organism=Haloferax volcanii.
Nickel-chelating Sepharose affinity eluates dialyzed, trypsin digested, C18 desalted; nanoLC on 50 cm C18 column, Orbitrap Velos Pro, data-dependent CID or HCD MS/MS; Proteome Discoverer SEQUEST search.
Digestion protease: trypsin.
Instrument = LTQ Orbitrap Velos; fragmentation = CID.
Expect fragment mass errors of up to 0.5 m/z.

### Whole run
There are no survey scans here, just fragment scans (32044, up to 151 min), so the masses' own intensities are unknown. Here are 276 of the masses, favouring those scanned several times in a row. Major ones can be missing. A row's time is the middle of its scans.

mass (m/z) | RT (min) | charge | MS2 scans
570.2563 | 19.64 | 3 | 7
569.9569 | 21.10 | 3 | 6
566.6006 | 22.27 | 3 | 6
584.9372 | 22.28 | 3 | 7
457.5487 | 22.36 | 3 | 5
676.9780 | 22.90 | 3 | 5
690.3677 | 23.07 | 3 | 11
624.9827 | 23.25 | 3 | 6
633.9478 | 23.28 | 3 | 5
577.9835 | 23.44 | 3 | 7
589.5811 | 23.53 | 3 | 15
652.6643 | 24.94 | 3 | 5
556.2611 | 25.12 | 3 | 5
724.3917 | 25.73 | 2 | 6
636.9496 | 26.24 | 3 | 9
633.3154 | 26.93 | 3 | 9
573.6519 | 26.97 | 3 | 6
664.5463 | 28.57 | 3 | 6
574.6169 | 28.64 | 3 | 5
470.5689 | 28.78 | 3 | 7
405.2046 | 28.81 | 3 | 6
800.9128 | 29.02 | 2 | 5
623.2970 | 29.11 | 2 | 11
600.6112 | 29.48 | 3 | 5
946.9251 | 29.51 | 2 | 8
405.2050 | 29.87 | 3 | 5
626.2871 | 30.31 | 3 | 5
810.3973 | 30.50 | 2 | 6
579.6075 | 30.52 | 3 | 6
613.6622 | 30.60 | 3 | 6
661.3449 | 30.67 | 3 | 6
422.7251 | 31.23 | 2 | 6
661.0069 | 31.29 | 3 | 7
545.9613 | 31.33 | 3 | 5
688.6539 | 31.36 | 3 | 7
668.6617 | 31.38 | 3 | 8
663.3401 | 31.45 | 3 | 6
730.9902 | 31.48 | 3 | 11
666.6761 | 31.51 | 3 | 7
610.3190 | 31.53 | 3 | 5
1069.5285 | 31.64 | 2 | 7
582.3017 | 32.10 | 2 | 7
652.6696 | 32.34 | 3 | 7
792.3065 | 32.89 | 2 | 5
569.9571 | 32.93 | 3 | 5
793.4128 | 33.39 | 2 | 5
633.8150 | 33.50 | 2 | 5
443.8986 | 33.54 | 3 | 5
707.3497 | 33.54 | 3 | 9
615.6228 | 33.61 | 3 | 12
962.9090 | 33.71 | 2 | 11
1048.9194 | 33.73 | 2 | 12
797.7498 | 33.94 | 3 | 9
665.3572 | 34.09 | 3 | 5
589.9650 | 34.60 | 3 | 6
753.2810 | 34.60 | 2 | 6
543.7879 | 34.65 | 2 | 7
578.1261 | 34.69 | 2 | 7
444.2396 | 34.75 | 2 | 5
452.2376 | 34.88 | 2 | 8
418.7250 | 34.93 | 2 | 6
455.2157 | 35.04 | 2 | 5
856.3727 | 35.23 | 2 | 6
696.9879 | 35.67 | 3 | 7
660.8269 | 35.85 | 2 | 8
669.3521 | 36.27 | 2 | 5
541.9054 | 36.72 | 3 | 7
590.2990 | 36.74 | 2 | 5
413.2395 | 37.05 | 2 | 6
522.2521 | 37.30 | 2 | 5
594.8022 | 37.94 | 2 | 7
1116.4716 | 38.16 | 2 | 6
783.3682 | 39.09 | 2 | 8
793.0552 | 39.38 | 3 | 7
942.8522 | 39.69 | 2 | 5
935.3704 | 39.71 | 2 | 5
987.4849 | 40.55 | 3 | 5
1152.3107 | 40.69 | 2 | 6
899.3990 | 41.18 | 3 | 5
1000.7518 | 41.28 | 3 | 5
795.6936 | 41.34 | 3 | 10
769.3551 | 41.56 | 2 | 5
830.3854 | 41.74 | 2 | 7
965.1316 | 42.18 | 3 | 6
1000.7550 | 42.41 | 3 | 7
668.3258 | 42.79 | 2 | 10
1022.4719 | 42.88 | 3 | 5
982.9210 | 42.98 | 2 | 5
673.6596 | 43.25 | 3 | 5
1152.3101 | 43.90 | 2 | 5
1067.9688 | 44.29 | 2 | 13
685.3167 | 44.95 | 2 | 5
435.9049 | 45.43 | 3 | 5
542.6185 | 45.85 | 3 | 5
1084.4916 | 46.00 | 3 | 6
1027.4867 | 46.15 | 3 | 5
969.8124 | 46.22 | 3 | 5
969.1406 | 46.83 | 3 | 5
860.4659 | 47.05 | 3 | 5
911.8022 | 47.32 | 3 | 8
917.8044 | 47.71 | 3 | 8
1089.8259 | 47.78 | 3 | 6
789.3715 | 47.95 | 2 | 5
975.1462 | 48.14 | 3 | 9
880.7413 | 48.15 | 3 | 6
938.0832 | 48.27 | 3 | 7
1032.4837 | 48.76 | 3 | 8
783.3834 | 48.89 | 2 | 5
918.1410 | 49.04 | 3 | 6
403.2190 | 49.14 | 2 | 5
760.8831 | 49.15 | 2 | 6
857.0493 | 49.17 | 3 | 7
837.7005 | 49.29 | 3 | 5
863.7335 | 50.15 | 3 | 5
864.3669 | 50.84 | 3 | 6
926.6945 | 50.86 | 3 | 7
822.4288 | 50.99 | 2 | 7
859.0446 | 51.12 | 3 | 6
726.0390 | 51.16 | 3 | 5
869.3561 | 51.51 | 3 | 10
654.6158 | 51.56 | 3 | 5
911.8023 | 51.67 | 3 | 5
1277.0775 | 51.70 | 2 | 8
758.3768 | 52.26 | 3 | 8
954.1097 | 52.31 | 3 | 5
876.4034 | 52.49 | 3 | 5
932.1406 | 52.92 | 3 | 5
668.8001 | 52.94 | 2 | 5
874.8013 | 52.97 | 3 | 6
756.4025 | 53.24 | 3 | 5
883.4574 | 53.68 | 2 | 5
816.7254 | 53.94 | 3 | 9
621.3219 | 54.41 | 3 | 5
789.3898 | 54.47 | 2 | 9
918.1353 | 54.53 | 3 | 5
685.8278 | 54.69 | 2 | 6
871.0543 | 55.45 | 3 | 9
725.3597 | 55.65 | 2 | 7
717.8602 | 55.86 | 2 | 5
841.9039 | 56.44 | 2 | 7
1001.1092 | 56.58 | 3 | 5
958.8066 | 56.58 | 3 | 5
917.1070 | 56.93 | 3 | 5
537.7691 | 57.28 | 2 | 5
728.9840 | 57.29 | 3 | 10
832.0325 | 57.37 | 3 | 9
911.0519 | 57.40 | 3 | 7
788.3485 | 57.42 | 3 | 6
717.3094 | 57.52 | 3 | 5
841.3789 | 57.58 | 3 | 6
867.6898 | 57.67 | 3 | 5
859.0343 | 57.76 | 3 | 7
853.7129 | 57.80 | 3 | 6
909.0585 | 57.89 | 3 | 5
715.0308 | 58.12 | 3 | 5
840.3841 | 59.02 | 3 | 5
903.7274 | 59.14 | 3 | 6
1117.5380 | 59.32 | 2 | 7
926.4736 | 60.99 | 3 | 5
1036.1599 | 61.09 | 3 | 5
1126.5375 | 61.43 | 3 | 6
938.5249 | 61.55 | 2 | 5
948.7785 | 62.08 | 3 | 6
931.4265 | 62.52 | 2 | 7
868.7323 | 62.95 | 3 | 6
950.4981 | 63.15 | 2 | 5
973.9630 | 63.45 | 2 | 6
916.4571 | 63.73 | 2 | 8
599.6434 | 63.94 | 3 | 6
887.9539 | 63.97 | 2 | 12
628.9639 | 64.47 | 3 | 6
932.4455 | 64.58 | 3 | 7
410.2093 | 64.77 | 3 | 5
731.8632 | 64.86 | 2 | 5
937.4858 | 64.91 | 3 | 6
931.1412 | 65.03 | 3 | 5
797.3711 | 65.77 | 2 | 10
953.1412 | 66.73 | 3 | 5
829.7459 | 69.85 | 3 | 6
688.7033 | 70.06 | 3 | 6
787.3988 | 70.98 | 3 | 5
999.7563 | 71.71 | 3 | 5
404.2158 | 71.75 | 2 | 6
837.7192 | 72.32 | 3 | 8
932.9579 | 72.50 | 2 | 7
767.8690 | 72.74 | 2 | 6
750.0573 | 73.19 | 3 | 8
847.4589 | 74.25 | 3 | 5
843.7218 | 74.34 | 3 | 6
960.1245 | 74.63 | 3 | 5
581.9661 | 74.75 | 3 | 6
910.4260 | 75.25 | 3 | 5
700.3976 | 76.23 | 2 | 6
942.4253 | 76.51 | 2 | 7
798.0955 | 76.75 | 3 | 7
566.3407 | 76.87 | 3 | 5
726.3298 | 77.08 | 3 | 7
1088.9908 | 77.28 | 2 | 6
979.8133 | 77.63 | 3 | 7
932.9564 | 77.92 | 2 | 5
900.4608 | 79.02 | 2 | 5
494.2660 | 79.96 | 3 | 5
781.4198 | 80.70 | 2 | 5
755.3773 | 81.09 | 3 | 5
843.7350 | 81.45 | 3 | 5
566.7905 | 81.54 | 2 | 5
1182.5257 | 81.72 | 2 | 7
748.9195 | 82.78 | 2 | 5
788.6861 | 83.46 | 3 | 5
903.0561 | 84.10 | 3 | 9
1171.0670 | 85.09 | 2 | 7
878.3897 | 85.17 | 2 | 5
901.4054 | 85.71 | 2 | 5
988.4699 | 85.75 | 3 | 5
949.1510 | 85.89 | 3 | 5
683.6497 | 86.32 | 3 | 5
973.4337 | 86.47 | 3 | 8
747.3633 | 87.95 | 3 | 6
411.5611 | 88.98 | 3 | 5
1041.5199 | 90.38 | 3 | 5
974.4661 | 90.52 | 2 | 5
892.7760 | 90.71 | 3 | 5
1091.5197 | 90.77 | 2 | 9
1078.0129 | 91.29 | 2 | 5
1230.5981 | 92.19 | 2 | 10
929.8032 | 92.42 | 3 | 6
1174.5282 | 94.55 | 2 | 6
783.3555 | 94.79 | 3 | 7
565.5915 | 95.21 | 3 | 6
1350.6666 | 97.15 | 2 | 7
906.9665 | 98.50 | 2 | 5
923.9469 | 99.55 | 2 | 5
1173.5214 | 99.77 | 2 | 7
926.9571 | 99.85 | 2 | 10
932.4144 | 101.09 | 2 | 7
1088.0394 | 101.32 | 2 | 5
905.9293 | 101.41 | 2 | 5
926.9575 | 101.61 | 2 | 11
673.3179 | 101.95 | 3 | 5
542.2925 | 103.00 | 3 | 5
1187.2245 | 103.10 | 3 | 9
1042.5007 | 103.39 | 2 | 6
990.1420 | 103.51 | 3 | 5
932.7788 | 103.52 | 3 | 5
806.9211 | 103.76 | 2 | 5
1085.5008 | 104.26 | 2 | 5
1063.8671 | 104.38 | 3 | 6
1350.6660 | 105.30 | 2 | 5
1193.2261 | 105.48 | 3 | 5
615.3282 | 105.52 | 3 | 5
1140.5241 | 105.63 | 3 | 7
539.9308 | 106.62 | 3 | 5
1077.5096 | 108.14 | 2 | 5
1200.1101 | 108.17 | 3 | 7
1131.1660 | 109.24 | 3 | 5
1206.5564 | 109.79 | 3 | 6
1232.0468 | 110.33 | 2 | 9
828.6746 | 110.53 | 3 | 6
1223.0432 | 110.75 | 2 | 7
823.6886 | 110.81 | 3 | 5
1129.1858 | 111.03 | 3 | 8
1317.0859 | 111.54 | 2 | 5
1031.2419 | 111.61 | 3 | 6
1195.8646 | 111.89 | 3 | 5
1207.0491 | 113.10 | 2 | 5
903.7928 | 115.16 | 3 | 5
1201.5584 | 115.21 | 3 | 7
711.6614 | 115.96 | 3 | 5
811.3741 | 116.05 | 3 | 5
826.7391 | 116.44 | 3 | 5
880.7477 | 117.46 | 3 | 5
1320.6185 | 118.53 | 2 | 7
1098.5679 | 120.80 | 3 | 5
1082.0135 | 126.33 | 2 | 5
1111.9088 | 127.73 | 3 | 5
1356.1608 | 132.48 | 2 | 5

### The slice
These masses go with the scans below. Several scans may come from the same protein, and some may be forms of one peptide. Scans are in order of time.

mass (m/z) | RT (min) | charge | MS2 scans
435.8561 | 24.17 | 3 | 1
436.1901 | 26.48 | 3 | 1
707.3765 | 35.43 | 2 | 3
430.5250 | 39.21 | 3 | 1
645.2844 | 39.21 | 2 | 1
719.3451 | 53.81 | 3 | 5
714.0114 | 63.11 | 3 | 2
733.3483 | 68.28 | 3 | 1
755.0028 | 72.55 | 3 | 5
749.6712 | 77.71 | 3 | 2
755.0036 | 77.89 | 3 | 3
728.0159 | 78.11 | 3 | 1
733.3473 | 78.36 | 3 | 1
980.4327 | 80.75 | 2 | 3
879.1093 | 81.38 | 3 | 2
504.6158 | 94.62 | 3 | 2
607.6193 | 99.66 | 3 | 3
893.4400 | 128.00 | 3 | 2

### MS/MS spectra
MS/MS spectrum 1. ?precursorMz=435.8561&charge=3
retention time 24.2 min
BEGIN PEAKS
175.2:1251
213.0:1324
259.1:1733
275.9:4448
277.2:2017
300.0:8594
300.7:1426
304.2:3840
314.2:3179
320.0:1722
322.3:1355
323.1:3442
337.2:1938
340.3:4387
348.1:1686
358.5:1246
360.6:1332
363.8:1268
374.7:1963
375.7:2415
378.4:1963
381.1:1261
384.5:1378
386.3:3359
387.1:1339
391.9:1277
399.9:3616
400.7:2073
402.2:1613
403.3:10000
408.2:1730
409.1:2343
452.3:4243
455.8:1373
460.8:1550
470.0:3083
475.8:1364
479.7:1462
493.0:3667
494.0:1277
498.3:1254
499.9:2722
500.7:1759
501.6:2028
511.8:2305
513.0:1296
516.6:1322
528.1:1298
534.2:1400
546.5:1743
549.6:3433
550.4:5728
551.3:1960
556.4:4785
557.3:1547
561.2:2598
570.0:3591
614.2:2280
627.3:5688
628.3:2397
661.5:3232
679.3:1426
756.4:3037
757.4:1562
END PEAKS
Call: THMDAAEM(ox)VER
Est. probability: 99%
Next best: -
Protein: HD domain-containing protein (FQA18_16335, A0A558G785)
Fragment ions:
- y1+, 175.2
- y4++, 275.9
- y2+, 304.2
- b6++, 314.2
- y5++, 340.3
- y6++, 375.7
- y3+, 403.3
- b8++, 452.3
- y4+, 550.4
- y4+ M+1, 551.3
- b5+, 556.4
- b5+ M+1, 557.3
- b6+, 627.3
- b6+ M+1, 628.3
- y5+, 679.3
- b7+, 756.4
- b7+ M+1, 757.4

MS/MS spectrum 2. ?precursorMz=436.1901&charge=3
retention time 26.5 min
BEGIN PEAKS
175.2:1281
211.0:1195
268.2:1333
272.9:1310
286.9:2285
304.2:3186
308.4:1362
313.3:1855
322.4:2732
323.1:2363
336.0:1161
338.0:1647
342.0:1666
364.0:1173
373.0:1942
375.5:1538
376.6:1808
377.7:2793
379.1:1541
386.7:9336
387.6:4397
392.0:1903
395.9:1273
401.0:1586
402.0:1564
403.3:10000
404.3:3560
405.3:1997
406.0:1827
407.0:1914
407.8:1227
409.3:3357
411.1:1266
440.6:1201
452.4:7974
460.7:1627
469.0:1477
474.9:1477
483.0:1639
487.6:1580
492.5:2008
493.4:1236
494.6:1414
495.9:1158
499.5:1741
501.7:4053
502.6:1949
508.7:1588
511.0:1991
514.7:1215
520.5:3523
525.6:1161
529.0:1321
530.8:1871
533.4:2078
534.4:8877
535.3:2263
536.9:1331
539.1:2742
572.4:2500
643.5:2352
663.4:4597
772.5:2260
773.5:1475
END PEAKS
Call: THM(ox)DAAEMVER selected as M+1
Est. probability: 95%
Next best: -
Protein: HD domain-containing protein (FQA18_16335, A0A558G785)
Fragment ions:
- y1+, 175.2
- b5++, 286.9
- y2+, 304.2
- b6++, 322.4
- b7++, 386.7
- y3+, 403.3
- y3+ M+1, 404.3
- b8++, 452.4
- y8++, 460.7
- b9++, 501.7
- y4+, 534.4
- y4+ M+1, 535.3
- b5+, 572.4
- b6+, 643.5
- y5+, 663.4
- b7+, 772.5

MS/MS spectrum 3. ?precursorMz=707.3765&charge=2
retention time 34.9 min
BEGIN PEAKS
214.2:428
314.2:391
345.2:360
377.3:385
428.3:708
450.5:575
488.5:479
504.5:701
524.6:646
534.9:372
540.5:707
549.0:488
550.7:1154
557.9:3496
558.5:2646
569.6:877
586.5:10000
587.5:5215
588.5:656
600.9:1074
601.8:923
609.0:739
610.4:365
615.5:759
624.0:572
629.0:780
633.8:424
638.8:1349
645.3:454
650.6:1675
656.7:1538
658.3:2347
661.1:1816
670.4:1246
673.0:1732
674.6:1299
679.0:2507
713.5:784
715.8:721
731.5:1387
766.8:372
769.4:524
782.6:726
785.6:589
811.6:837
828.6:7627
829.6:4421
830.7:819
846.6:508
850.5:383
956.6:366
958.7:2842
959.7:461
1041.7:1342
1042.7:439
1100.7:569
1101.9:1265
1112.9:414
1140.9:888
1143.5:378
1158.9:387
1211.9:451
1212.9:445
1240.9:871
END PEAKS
Call: IADREGADVNVVR
Est. probability: 99%
Next best: -
Protein: HD domain-containing protein (FQA18_16335, A0A558G785)
Fragment ions:
- a4+, 428.3
- y10++, 557.9
- y5-NH3+, 569.6
- y5+, 586.5
- y11++, 615.5
- b7+, 713.5
- y8-H2O+, 811.6
- b8+, 828.6
- y8+, 829.6
- y8+ M+1, 830.7
- y9+, 958.7
- y9+ M+1, 959.7
- b10+, 1041.7
- b10+ M+1, 1042.7

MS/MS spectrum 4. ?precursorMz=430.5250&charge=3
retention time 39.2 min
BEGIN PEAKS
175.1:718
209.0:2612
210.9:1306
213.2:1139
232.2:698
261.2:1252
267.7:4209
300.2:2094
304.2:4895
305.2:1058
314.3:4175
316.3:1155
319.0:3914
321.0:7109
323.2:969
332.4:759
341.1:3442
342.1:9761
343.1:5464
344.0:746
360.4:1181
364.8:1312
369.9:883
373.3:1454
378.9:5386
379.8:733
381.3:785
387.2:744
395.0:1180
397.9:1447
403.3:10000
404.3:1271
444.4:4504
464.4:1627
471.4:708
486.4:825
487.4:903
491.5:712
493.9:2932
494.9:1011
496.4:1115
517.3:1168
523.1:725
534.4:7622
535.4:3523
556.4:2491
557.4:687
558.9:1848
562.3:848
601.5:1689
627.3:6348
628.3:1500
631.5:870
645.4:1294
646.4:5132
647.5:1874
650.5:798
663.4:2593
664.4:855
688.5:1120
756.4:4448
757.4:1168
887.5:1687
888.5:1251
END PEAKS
Compared with scan 1, the neutral mass is about 15.99 Da lighter. Shared peaks include scan 1's b5+, b6+, b6++, b7+, y1+, y2+ and y3+. Moved by the same mass, divided by the ion's charge: scan 1's b8++ to 444.4, y4+ to 534.4, y4++ to 267.7, y5+ to 663.4, y5++ to 332.4.
Call: THMDAAEMVER
Est. probability: 99%
Next best: -
Protein: HD domain-containing protein (FQA18_16335, A0A558G785)
Fragment ions:
- y1+, 175.1
- y4++, 267.7
- y2+, 304.2
- b6++, 314.3
- y5++, 332.4
- b7-H2O++, 369.9
- b7++, 378.9
- y3+, 403.3
- y3+ M+1, 404.3
- b8++, 444.4
- b9++, 493.9
- y4-NH3+ or y9-H2O++, 517.3
- y4+, 534.4
- y4+ M+1, 535.4
- b5+, 556.4
- b5+ M+1, 557.4
- b6+, 627.3
- b6+ M+1, 628.3
- y5-H2O+, 645.4
- y5+, 663.4
- y5+ M+1, 664.4
- b7+, 756.4
- b7+ M+1, 757.4
- b8+, 887.5

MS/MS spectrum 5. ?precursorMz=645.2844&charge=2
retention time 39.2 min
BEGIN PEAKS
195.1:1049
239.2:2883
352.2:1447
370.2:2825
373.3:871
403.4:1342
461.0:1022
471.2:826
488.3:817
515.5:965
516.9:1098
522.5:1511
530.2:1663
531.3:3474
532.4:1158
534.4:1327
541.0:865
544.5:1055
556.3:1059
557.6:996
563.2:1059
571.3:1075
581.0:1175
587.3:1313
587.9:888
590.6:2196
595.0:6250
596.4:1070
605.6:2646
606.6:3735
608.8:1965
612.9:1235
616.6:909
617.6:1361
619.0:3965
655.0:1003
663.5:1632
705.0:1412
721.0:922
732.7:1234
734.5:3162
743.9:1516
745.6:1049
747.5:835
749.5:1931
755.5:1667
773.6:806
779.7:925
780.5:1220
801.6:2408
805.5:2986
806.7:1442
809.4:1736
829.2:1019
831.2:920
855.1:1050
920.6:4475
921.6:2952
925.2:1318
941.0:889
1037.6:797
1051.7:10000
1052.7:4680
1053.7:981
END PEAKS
The same neutral mass as scan 4, at another charge and at about the same time. The peaks in common include scan 4's b5+, y3+, y4+ and y5+.
Call: THMDAAEMVER
Est. probability: 99%
Next best: -
Protein: HD domain-containing protein (FQA18_16335, A0A558G785)
Fragment ions:
- b2+, 239.2
- b3-H2O+, 352.2
- b3+, 370.2
- y3+, 403.4
- y8++, 461.0
- y4+, 534.4
- b5+, 556.3
- y10++, 595.0
- y5+, 663.5
- y6+, 734.5
- y7+, 805.5
- y8+, 920.6
- y8+ M+1, 921.6
- y9+, 1051.7
- y9+ M+1, 1052.7

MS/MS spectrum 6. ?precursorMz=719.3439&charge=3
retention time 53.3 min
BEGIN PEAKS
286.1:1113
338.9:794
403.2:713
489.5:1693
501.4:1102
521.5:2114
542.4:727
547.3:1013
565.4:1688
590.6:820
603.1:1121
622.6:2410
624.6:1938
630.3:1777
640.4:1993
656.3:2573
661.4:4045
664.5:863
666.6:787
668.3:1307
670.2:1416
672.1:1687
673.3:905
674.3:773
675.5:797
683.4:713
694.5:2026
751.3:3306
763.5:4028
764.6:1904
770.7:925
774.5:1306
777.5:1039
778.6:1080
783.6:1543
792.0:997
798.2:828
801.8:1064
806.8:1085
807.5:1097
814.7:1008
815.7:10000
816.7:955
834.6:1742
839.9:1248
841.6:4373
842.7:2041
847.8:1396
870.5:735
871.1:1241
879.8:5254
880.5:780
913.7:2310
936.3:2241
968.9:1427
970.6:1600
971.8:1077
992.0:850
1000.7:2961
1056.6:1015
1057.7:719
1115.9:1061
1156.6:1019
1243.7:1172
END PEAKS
Call: GVEIKESAVSDAEFEDM(ox)KR
Est. probability: 99%
Next best: -
Protein: HD domain-containing protein (FQA18_16335, A0A558G785)
Fragment ions:
- y8++, 521.5
- y4+, 565.4
- y10++, 622.6
- b18+++, 661.4
- y11++, 672.1
- y5+, 694.5
- y13++, 751.3
- y14++, 815.7
- y6+, 841.6
- y6+ M+1, 842.7
- y15-H2O++, 870.5
- y15++, 879.8
- b9+, 913.7
- y16++, 936.3
- y7+, 970.6
- y17++ or b10+, 1000.7
- y9+, 1156.6
- y10+, 1243.7

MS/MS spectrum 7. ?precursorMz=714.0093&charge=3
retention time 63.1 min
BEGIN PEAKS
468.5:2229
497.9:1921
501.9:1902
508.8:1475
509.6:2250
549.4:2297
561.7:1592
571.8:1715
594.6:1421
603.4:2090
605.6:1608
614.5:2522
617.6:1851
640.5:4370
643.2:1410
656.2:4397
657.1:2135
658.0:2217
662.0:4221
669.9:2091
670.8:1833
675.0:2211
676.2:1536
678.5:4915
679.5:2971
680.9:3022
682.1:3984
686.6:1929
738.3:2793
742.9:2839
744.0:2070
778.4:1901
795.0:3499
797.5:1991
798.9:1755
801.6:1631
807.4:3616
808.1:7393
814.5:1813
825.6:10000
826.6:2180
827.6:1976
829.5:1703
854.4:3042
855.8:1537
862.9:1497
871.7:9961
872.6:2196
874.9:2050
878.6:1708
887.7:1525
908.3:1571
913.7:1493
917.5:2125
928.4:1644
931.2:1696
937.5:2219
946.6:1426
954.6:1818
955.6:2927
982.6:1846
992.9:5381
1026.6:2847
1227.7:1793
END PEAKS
Relative to scan 6, the neutral mass is about 16.00 Da lighter. Recurring here: that scan's b9+. Shifted by that mass: that scan's y4+ to 549.4, y5+ to 678.5, y6+ to 825.6, y7+ to 954.6, y10+ to 1227.7.
Call: GVEIKESAVSDAEFEDMKR
Est. probability: 99%
Next best: -
Protein: HD domain-containing protein (FQA18_16335, A0A558G785)
Fragment ions:
- y4+, 549.4
- y10++, 614.5
- y5+, 678.5
- y13++, 742.9
- b8-NH3+, 797.5
- y14++, 807.4
- b8+, 814.5
- y6+, 825.6
- y6+ M+1, 826.6
- b16++, 854.4
- y15++, 871.7
- b9+, 913.7
- y16++, 928.4
- y7-NH3+, 937.5
- y7+, 954.6
- y17++, 992.9
- y10+, 1227.7

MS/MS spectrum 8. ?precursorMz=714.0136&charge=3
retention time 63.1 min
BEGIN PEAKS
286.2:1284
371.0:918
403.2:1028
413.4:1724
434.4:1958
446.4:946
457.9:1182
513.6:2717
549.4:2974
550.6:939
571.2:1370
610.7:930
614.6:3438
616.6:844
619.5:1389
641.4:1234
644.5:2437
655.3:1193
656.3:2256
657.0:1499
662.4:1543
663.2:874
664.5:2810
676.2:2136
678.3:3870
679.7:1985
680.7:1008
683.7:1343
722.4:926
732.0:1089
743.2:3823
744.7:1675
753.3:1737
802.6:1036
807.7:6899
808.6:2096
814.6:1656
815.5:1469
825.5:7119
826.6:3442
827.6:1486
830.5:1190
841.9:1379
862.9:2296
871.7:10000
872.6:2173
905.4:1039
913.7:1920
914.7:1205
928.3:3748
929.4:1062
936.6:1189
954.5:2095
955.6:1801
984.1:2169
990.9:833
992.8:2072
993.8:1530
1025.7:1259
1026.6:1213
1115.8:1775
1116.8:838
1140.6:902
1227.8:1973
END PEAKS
Same precursor as scan 7 and at about the same time. Recurring here: that scan's y7+, y10+, y10++, y13++, y14++, y15++, y16++ and y17++.
Call: GVEIKESAVSDAEFEDMKR
Est. probability: 99%
Next best: -
Protein: HD domain-containing protein (FQA18_16335, A0A558G785)
Fragment ions:
- b3+, 286.2
- y6++, 413.4
- y3+, 434.4
- y4+, 549.4
- y4+ M+1, 550.6
- y9++, 571.2
- y10++, 614.6
- y5+, 678.3
- b14++, 732.0
- y13++, 743.2
- y14++, 807.7
- b8+, 814.6
- y6+, 825.5
- y6+ M+1, 826.6
- y15++, 871.7
- b9+, 913.7
- b9+ M+1, 914.7
- y16++, 928.3
- y7+, 954.5
- y17++, 992.8
- y8+, 1025.7
- b11+, 1115.8
- b11+ M+1, 1116.8
- y9+, 1140.6
- y10+, 1227.8

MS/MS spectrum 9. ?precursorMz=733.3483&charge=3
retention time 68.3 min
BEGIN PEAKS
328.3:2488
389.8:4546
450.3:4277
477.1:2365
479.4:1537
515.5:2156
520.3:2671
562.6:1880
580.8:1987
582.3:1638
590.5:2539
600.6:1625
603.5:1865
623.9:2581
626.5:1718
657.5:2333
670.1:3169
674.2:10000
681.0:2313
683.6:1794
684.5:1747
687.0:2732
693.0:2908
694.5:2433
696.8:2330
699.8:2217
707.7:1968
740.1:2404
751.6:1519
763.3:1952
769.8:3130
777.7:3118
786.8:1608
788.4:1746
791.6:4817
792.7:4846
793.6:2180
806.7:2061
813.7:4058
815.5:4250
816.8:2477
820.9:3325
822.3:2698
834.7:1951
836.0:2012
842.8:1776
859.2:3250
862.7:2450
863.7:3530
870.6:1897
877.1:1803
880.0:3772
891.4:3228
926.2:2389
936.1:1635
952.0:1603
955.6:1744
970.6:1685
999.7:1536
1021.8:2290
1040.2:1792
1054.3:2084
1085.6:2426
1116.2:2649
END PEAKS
Against scan 6, the neutral mass is about 42.01 Da heavier. The peaks in common include scan 6's y7+, y14++ and y16++. Shifted by that mass: that scan's b9+ to 955.6.
Call: (ac)-GVEIKESAVSDAEFEDM(ox)KR
Est. probability: 90%
Next best: -
Protein: HD domain-containing protein (FQA18_16335, A0A558G785)
Fragment ions:
- b3+, 328.3
- y3+, 450.3
- y14++, 815.5
- y16++, 936.1
- b9+, 955.6
- y7+, 970.6

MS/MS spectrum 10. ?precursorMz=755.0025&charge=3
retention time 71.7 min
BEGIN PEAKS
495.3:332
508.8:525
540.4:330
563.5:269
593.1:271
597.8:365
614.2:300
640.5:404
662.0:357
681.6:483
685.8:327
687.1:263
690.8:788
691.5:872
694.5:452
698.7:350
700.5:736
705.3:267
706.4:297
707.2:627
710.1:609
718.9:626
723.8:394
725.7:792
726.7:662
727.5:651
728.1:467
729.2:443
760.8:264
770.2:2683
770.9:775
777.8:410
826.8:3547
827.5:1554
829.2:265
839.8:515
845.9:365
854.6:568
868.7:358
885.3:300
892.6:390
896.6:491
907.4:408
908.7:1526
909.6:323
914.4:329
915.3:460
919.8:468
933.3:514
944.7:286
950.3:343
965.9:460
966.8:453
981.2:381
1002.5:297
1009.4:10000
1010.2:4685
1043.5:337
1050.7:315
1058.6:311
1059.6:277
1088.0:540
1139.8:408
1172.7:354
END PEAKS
Call: FVSDYLSASVENEDDGGRM(ox)R
Est. probability: 99%
Next best: -
Protein: HD domain-containing protein (FQA18_16335, A0A558G785)
Fragment ions:
- y14++ or b14-H2O++, 770.2
- y15++, 826.8
- b15-H2O++, 827.5
- y18++, 1009.4

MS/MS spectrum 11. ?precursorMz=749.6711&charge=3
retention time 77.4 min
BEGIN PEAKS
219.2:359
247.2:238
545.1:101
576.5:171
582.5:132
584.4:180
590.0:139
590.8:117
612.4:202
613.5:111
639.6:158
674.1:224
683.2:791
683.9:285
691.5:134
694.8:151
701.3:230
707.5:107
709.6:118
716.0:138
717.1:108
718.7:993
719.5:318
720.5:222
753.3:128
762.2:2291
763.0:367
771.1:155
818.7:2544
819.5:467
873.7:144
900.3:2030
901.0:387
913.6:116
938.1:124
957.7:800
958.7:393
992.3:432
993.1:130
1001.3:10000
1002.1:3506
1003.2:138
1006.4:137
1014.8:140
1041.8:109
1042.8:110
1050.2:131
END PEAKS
Call: FVSDYLSASVENEDDGGRMR
Est. probability: 99%
Next best: -
Protein: HD domain-containing protein (FQA18_16335, A0A558G785)
Fragment ions:
- a2+, 219.2
- b2+, 247.2
- b5+, 612.4
- y12++, 683.2
- y13++, 718.7
- y14++, 762.2
- y15++, 818.7
- y16++, 900.3
- y17++, 957.7
- y18++, 1001.3

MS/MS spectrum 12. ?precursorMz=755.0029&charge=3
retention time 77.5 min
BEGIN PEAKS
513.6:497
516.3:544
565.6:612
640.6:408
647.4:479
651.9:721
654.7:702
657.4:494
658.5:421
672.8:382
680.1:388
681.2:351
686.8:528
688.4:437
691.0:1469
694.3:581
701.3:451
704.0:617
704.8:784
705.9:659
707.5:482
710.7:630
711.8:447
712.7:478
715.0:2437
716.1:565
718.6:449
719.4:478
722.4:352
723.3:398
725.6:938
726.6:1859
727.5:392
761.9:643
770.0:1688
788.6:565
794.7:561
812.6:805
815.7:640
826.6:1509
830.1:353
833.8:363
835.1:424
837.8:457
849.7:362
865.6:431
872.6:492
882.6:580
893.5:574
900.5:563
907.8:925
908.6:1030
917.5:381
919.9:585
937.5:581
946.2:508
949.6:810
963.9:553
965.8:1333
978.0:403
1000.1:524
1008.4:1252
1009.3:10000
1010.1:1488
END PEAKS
Against scan 11, this peptide measures about 16.00 Da heavier. Shifted by that mass, divided by the ion's charge: that scan's y12++ to 691.0, y13++ to 726.6, y15++ to 826.6, y16++ to 907.8, y17++ to 965.8.
Call: FVSDYLSASVENEDDGGRM(ox)R
Est. probability: 90%
Next best: -
Protein: HD domain-containing protein (FQA18_16335, A0A558G785)
Fragment ions:
- y12++, 691.0
- y13++, 726.6
- y14++ or b14-H2O++, 770.0
- b7+, 812.6
- y15++, 826.6
- y16++, 907.8
- y17++, 965.8
- y18++, 1009.3

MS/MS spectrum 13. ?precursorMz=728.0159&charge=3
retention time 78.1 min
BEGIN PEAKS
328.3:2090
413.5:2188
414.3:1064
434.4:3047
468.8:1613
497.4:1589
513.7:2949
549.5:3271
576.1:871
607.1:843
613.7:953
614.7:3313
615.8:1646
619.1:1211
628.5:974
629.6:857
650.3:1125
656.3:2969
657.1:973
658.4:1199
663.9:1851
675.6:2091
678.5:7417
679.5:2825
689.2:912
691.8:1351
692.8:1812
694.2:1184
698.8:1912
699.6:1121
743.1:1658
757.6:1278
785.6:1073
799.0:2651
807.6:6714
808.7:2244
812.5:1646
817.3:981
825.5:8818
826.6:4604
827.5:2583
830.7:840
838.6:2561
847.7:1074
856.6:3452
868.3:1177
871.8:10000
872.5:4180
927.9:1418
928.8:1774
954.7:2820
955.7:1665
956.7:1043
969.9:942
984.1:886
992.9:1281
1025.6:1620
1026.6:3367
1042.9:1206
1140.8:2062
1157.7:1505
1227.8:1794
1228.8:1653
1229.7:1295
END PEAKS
Against scan 9, this peptide measures about 16.00 Da lighter. Recurring here: that scan's b3+. Moved by the same mass, divided by the ion's charge: that scan's y3+ to 434.4, y7+ to 954.7, y14++ to 807.6.
Call: (ac)-GVEIKESAVSDAEFEDMKR
Est. probability: 99%
Next best: -
Protein: HD domain-containing protein (FQA18_16335, A0A558G785)
Fragment ions:
- b3+, 328.3
- y6++ or a4+, 413.5
- y3+, 434.4
- y4+, 549.5
- y10++ or b12++, 614.7
- y11++, 663.9
- y5+, 678.5
- y13++, 743.1
- a7+, 757.6
- b7+, 785.6
- y14++, 807.6
- y6+, 825.5
- y6+ M+1, 826.6
- b8-H2O+, 838.6
- b8+, 856.6
- y15++, 871.8
- y7+, 954.7
- y17++, 992.9
- y8+, 1025.6
- b11+, 1157.7
- y10+, 1227.8

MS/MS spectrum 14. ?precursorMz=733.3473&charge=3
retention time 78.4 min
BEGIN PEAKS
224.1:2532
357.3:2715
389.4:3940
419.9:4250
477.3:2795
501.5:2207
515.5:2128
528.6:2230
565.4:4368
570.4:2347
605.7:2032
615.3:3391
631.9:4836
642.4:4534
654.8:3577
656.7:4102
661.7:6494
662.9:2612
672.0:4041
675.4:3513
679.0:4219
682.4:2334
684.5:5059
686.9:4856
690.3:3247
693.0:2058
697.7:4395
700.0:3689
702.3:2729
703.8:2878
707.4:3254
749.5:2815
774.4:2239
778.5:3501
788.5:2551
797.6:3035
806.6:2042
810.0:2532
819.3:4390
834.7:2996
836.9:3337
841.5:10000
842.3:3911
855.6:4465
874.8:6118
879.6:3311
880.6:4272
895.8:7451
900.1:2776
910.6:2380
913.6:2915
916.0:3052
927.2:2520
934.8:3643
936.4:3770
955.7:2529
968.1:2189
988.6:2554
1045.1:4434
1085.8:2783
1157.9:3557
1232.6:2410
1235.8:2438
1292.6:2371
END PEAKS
Against scan 13, the neutral mass is about 15.99 Da heavier. Shifted by that mass, divided by the ion's charge: that scan's y4+ to 565.4, y6+ to 841.5, y11++ to 672.0, y15++ to 879.6.
Call: (ac)-GVEIKESAVSDAEFEDM(ox)KR
Est. probability: 95%
Next best: -
Protein: HD domain-containing protein (FQA18_16335, A0A558G785)
Fragment ions:
- y4+, 565.4
- y11++, 672.0
- b18+++, 675.4
- y12++, 707.4
- y14-H2O++, 806.6
- y6+, 841.5
- b16++, 874.8
- y15++, 879.6
- y16-H2O++, 927.2
- y16++, 936.4
- b9+, 955.7

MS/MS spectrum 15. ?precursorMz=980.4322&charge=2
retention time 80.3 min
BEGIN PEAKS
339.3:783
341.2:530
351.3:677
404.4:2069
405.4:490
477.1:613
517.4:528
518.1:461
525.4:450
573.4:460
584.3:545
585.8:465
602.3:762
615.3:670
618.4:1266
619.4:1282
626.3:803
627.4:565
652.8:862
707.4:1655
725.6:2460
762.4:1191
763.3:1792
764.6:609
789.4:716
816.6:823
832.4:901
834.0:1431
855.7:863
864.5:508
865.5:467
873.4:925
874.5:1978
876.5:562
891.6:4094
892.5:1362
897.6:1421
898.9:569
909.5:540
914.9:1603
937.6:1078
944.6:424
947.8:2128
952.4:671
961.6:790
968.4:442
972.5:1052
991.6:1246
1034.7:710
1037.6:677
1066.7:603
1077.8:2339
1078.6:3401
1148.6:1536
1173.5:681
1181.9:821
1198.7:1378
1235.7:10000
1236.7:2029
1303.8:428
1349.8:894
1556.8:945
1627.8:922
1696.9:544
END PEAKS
Call: FVSDYLSASVENEDDGGR
Est. probability: 90%
Next best: -
Protein: HD domain-containing protein (FQA18_16335, A0A558G785)
Fragment ions:
- y4+, 404.4
- y4+ M+1, 405.4
- y12++, 618.4
- b6-H2O+, 707.4
- b6+, 725.6
- y7+, 762.4
- a8+, 855.7
- y8-H2O+, 873.4
- y8-NH3+, 874.5
- y8+, 891.6
- y8+ M+1, 892.5
- b9-H2O+, 952.4
- y10+, 1077.8
- y11+, 1148.6
- b11+, 1198.7
- y12+, 1235.7
- y12+ M+1, 1236.7
- b14+, 1556.8
- y16-NH3+, 1696.9

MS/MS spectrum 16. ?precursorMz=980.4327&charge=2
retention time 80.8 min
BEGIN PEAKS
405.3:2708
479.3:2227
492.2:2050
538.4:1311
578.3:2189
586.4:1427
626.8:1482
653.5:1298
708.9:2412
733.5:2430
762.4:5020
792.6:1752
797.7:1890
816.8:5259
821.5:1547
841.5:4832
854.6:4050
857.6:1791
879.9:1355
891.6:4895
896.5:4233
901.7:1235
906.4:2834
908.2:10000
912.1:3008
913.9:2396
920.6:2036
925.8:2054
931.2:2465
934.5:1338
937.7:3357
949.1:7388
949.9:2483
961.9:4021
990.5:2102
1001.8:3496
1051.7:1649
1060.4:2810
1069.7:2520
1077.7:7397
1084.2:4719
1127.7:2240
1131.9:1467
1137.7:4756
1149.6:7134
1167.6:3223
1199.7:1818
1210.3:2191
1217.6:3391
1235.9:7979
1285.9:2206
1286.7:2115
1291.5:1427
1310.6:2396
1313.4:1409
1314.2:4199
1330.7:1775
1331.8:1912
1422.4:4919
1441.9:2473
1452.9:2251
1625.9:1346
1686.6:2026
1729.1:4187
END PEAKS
The same precursor as scan 15. Recurring here: that scan's y7+, y8+, y10+ and y12+.
Call: FVSDYLSASVENEDDGGR
Est. probability: 99%
Next best: -
Protein: HD domain-containing protein (FQA18_16335, A0A558G785)
Fragment ions:
- y7+, 762.4
- y16++, 857.6
- y8+, 891.6
- y9+, 990.5
- b10-H2O+, 1051.7
- b10+, 1069.7
- y10+, 1077.7
- y12+, 1235.9
- y13-H2O+, 1330.7
- y13-NH3+, 1331.8
- b13+, 1441.9
- b16+, 1729.1

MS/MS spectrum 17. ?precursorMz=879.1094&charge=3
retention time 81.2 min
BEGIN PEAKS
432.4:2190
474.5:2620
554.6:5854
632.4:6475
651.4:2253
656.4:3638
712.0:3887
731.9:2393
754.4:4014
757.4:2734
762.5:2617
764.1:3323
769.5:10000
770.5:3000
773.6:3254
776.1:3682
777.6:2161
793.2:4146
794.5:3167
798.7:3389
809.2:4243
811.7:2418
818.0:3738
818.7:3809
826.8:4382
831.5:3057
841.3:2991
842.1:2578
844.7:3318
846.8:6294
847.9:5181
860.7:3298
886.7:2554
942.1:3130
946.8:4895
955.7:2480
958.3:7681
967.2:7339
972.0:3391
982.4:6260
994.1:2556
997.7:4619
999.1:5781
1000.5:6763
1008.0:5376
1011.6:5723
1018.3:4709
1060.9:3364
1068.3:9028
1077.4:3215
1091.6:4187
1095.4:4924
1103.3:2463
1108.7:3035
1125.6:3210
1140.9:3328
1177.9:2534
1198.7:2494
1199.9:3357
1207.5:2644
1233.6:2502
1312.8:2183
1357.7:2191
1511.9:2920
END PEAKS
Call: VAALFHDISKLEADQEVHAEEGAR
Est. probability: 90%
Next best: -
Protein: HD domain-containing protein (FQA18_16335, A0A558G785)
Fragment ions:
- y4+, 432.4
- y6+, 632.4
- y12++, 656.4
- b7+, 754.4
- y7+, 769.5
- y7+ M+1, 770.5
- y14++, 777.6
- y15++, 841.3
- y9+, 997.7
- y18++, 999.1
- y10+, 1125.6
- y20++, 1140.9
- b11-H2O+, 1177.9

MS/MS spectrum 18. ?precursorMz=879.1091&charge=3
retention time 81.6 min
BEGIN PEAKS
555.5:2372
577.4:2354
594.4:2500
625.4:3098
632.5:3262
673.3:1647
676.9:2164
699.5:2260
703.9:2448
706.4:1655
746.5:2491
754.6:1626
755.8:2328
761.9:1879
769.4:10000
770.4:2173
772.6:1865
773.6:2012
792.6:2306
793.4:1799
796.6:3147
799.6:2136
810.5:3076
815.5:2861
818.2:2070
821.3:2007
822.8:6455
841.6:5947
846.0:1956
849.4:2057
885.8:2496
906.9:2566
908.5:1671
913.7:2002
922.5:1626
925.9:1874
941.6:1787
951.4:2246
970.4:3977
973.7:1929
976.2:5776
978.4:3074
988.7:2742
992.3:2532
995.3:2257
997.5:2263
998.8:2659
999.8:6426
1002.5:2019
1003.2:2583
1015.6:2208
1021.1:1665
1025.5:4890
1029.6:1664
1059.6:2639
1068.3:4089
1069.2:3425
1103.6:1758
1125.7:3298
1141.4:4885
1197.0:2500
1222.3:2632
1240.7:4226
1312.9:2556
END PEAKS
The same precursor as scan 17 and at about the same time. Recurring here: scan 17's b7+, y6+, y7+, y9+, y10+, y15++ and y20++.
Call: VAALFHDISKLEADQEVHAEEGAR
Est. probability: 90%
Next best: -
Protein: HD domain-containing protein (FQA18_16335, A0A558G785)
Fragment ions:
- y6+, 632.5
- b7+, 754.6
- y7+, 769.4
- y7+ M+1, 770.4
- y22+++, 822.8
- y15++, 841.6
- y17++, 941.6
- y9+, 997.5
- y10+, 1125.7
- y20++, 1141.4
- y11+, 1240.7

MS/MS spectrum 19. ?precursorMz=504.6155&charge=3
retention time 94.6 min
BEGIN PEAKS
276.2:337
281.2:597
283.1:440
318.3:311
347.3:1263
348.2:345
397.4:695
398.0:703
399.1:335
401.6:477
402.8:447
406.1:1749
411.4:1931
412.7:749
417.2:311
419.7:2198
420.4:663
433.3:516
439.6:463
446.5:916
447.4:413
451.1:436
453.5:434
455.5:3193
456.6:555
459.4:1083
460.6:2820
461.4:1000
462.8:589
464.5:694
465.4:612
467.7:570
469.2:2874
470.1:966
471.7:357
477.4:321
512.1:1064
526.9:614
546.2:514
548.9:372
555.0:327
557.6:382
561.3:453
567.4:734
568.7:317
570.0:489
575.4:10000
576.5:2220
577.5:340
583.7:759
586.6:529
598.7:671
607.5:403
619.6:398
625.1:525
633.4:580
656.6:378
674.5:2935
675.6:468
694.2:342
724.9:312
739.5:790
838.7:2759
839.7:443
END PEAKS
Call: FNHILNVVDLATR
Est. probability: 99%
Next best: -
Protein: HD domain-containing protein (FQA18_16335, A0A558G785)
Fragment ions:
- y2+, 276.2
- y3+, 347.3
- b7++, 419.7
- y4+ or b8-H2O++, 460.6
- b8++, 469.2
- y5+, 575.4
- y5+ M+1, 576.5
- y6+, 674.5
- y6+ M+1, 675.6
- b6+, 739.5
- b7+, 838.7
- b7+ M+1, 839.7

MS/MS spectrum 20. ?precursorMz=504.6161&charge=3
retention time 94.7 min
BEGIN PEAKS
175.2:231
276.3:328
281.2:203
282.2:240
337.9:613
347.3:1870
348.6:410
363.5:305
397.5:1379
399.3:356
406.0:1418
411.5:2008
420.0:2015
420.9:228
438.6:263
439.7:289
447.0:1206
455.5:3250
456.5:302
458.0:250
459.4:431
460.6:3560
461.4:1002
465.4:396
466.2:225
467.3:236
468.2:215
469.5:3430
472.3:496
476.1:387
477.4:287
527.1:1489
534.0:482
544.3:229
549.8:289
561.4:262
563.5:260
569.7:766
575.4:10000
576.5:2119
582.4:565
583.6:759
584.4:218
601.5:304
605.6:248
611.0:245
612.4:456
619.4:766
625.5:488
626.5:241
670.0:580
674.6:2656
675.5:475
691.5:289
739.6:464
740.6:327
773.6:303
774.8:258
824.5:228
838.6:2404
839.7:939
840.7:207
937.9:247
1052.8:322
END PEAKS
Same precursor as scan 19 and at about the same time. Recurring here: that scan's b6+, b7+, b7++, b8++, y2+, y3+, y5+ and y6+.
Call: FNHILNVVDLATR
Est. probability: 99%
Next best: -
Protein: HD domain-containing protein (FQA18_16335, A0A558G785)
Fragment ions:
- y1+, 175.2
- y2+, 276.3
- y6++, 337.9
- y3+, 347.3
- b3+, 399.3
- b7++, 420.0
- y4+ or b8-H2O++, 460.6
- b8++, 469.5
- b9++, 527.1
- y5+, 575.4
- y5+ M+1, 576.5
- b10++, 583.6
- b5+, 625.5
- b5+ M+1, 626.5
- y6+, 674.6
- y6+ M+1, 675.5
- b6+, 739.6
- y7+, 773.6
- b7+, 838.6
- b7+ M+1, 839.7
- b9+, 1052.8

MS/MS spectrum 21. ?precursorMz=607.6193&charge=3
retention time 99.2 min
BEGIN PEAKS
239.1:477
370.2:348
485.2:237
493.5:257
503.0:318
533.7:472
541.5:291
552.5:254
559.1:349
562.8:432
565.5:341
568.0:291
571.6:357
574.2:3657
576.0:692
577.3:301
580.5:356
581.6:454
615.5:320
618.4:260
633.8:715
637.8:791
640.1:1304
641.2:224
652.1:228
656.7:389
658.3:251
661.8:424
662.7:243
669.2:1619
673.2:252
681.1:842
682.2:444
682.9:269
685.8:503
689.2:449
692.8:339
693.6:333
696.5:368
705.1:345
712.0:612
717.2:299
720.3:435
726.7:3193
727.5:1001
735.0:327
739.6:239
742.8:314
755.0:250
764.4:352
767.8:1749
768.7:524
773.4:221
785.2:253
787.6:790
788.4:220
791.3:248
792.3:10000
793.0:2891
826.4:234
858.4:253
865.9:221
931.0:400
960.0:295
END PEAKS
Compared with scan 5, this peptide measures about 531.28 Da heavier. Recurring here: that scan's b2+ and b3+. Shifted by that mass, divided by the ion's charge: scan 5's y8++ to 726.7 (y12++ here).
Call: THMDAAEMVERVFER
Est. probability: 99%
Next best: -
Protein: HD domain-containing protein (FQA18_16335, A0A558G785)
Fragment ions:
- b2+, 239.1
- b3+, 370.2
- b4+, 485.2
- y14+++, 574.2
- y11++, 669.2
- y12++, 726.7
- y13++, 792.3

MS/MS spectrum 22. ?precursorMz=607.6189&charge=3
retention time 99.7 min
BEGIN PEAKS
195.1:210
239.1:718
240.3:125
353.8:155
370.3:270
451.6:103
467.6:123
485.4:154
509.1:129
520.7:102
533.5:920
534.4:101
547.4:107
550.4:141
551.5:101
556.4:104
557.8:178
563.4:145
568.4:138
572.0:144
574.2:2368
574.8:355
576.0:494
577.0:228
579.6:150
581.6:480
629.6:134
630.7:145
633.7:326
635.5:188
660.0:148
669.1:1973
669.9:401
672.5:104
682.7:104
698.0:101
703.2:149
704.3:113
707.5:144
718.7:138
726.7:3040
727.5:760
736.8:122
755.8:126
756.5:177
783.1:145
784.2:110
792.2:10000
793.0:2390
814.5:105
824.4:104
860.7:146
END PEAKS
Same precursor as scan 21 and at about the same time. The peaks in common include that scan's b2+, b3+, y11++, y12++, y13++ and y14+++.
Call: THMDAAEMVERVFER
Est. probability: 99%
Next best: -
Protein: HD domain-containing protein (FQA18_16335, A0A558G785)
Fragment ions:
- b2+, 239.1
- b3+, 370.3
- y8++ or y4-NH3+, 533.5
- y14+++, 574.2
- y10++, 633.7
- y11++, 669.1
- y12++, 726.7
- y13++, 792.2

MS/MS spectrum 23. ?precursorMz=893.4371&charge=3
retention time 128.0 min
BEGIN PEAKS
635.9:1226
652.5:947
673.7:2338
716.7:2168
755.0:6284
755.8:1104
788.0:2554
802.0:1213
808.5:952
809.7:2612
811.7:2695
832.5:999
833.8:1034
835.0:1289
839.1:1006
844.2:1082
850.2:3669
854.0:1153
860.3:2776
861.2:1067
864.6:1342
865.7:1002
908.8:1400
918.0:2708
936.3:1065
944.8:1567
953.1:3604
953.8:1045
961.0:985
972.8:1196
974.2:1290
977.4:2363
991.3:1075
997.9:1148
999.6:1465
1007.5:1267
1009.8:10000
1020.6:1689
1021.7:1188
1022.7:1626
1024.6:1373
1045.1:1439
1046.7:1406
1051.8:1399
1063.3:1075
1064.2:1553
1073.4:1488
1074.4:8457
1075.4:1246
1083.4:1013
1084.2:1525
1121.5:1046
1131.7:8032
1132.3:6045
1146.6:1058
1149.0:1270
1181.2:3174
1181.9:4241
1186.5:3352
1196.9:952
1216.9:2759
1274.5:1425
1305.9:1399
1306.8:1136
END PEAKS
Call: IGHMGEHDVESIKALTDAIEDVADL
Est. probability: 90%
Next best: -
Protein: Alanine--glyoxylate aminotransferase family protein (JK351_04465, A0A8T5CB37)
Fragment ions:
- b21+++, 755.0
- b15++, 809.7
- b18++, 953.1
- b19++, 1009.8
- b20++, 1074.4
- b21++, 1131.7
- b22++, 1181.2
- y22++, 1186.5
- b23++, 1216.9

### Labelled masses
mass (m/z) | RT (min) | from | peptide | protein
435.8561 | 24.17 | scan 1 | THMDAAEM(ox)VER | HD domain-containing protein (A0A558G785)
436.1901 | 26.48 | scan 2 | THM(ox)DAAEMVER selected as M+1 | HD domain-containing protein (A0A558G785)
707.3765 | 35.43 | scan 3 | IADREGADVNVVR | HD domain-containing protein (A0A558G785)
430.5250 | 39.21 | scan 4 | THMDAAEMVER | HD domain-containing protein (A0A558G785)
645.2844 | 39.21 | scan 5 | THMDAAEMVER | HD domain-containing protein (A0A558G785)
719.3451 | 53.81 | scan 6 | GVEIKESAVSDAEFEDM(ox)KR | HD domain-containing protein (A0A558G785)
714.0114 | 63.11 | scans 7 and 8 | GVEIKESAVSDAEFEDMKR | HD domain-containing protein (A0A558G785)
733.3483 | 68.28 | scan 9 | (ac)-GVEIKESAVSDAEFEDM(ox)KR | HD domain-containing protein (A0A558G785)
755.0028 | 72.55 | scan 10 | FVSDYLSASVENEDDGGRM(ox)R | HD domain-containing protein (A0A558G785)
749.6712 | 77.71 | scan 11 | FVSDYLSASVENEDDGGRMR | HD domain-containing protein (A0A558G785)
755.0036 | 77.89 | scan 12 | FVSDYLSASVENEDDGGRM(ox)R | HD domain-containing protein (A0A558G785)
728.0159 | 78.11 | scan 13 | (ac)-GVEIKESAVSDAEFEDMKR | HD domain-containing protein (A0A558G785)
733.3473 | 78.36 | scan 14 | (ac)-GVEIKESAVSDAEFEDM(ox)KR | HD domain-containing protein (A0A558G785)
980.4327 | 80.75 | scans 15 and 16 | FVSDYLSASVENEDDGGR | HD domain-containing protein (A0A558G785)
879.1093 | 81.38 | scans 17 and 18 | VAALFHDISKLEADQEVHAEEGAR | HD domain-containing protein (A0A558G785)
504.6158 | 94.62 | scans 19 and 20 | FNHILNVVDLATR | HD domain-containing protein (A0A558G785)
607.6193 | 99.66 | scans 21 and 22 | THMDAAEMVERVFER | HD domain-containing protein (A0A558G785)
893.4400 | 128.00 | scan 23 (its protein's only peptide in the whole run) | IGHMGEHDVESIKALTDAIEDVADL | Alanine--glyoxylate aminotransferase family protein (A0A8T5CB37) (rests on one peptide)

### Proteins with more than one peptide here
- Scans 1, 2, 3, 4, 5, 6, 7, 8, 9, 10, 11, 12, 13, 14, 15, 16, 17, 18, 19, 20, 21 and 22: 8 peptides of HD domain-containing protein (FQA18_16335, A0A558G785). These scans cover residues 2-40, 51-100 and 170-184 of its 230 residues.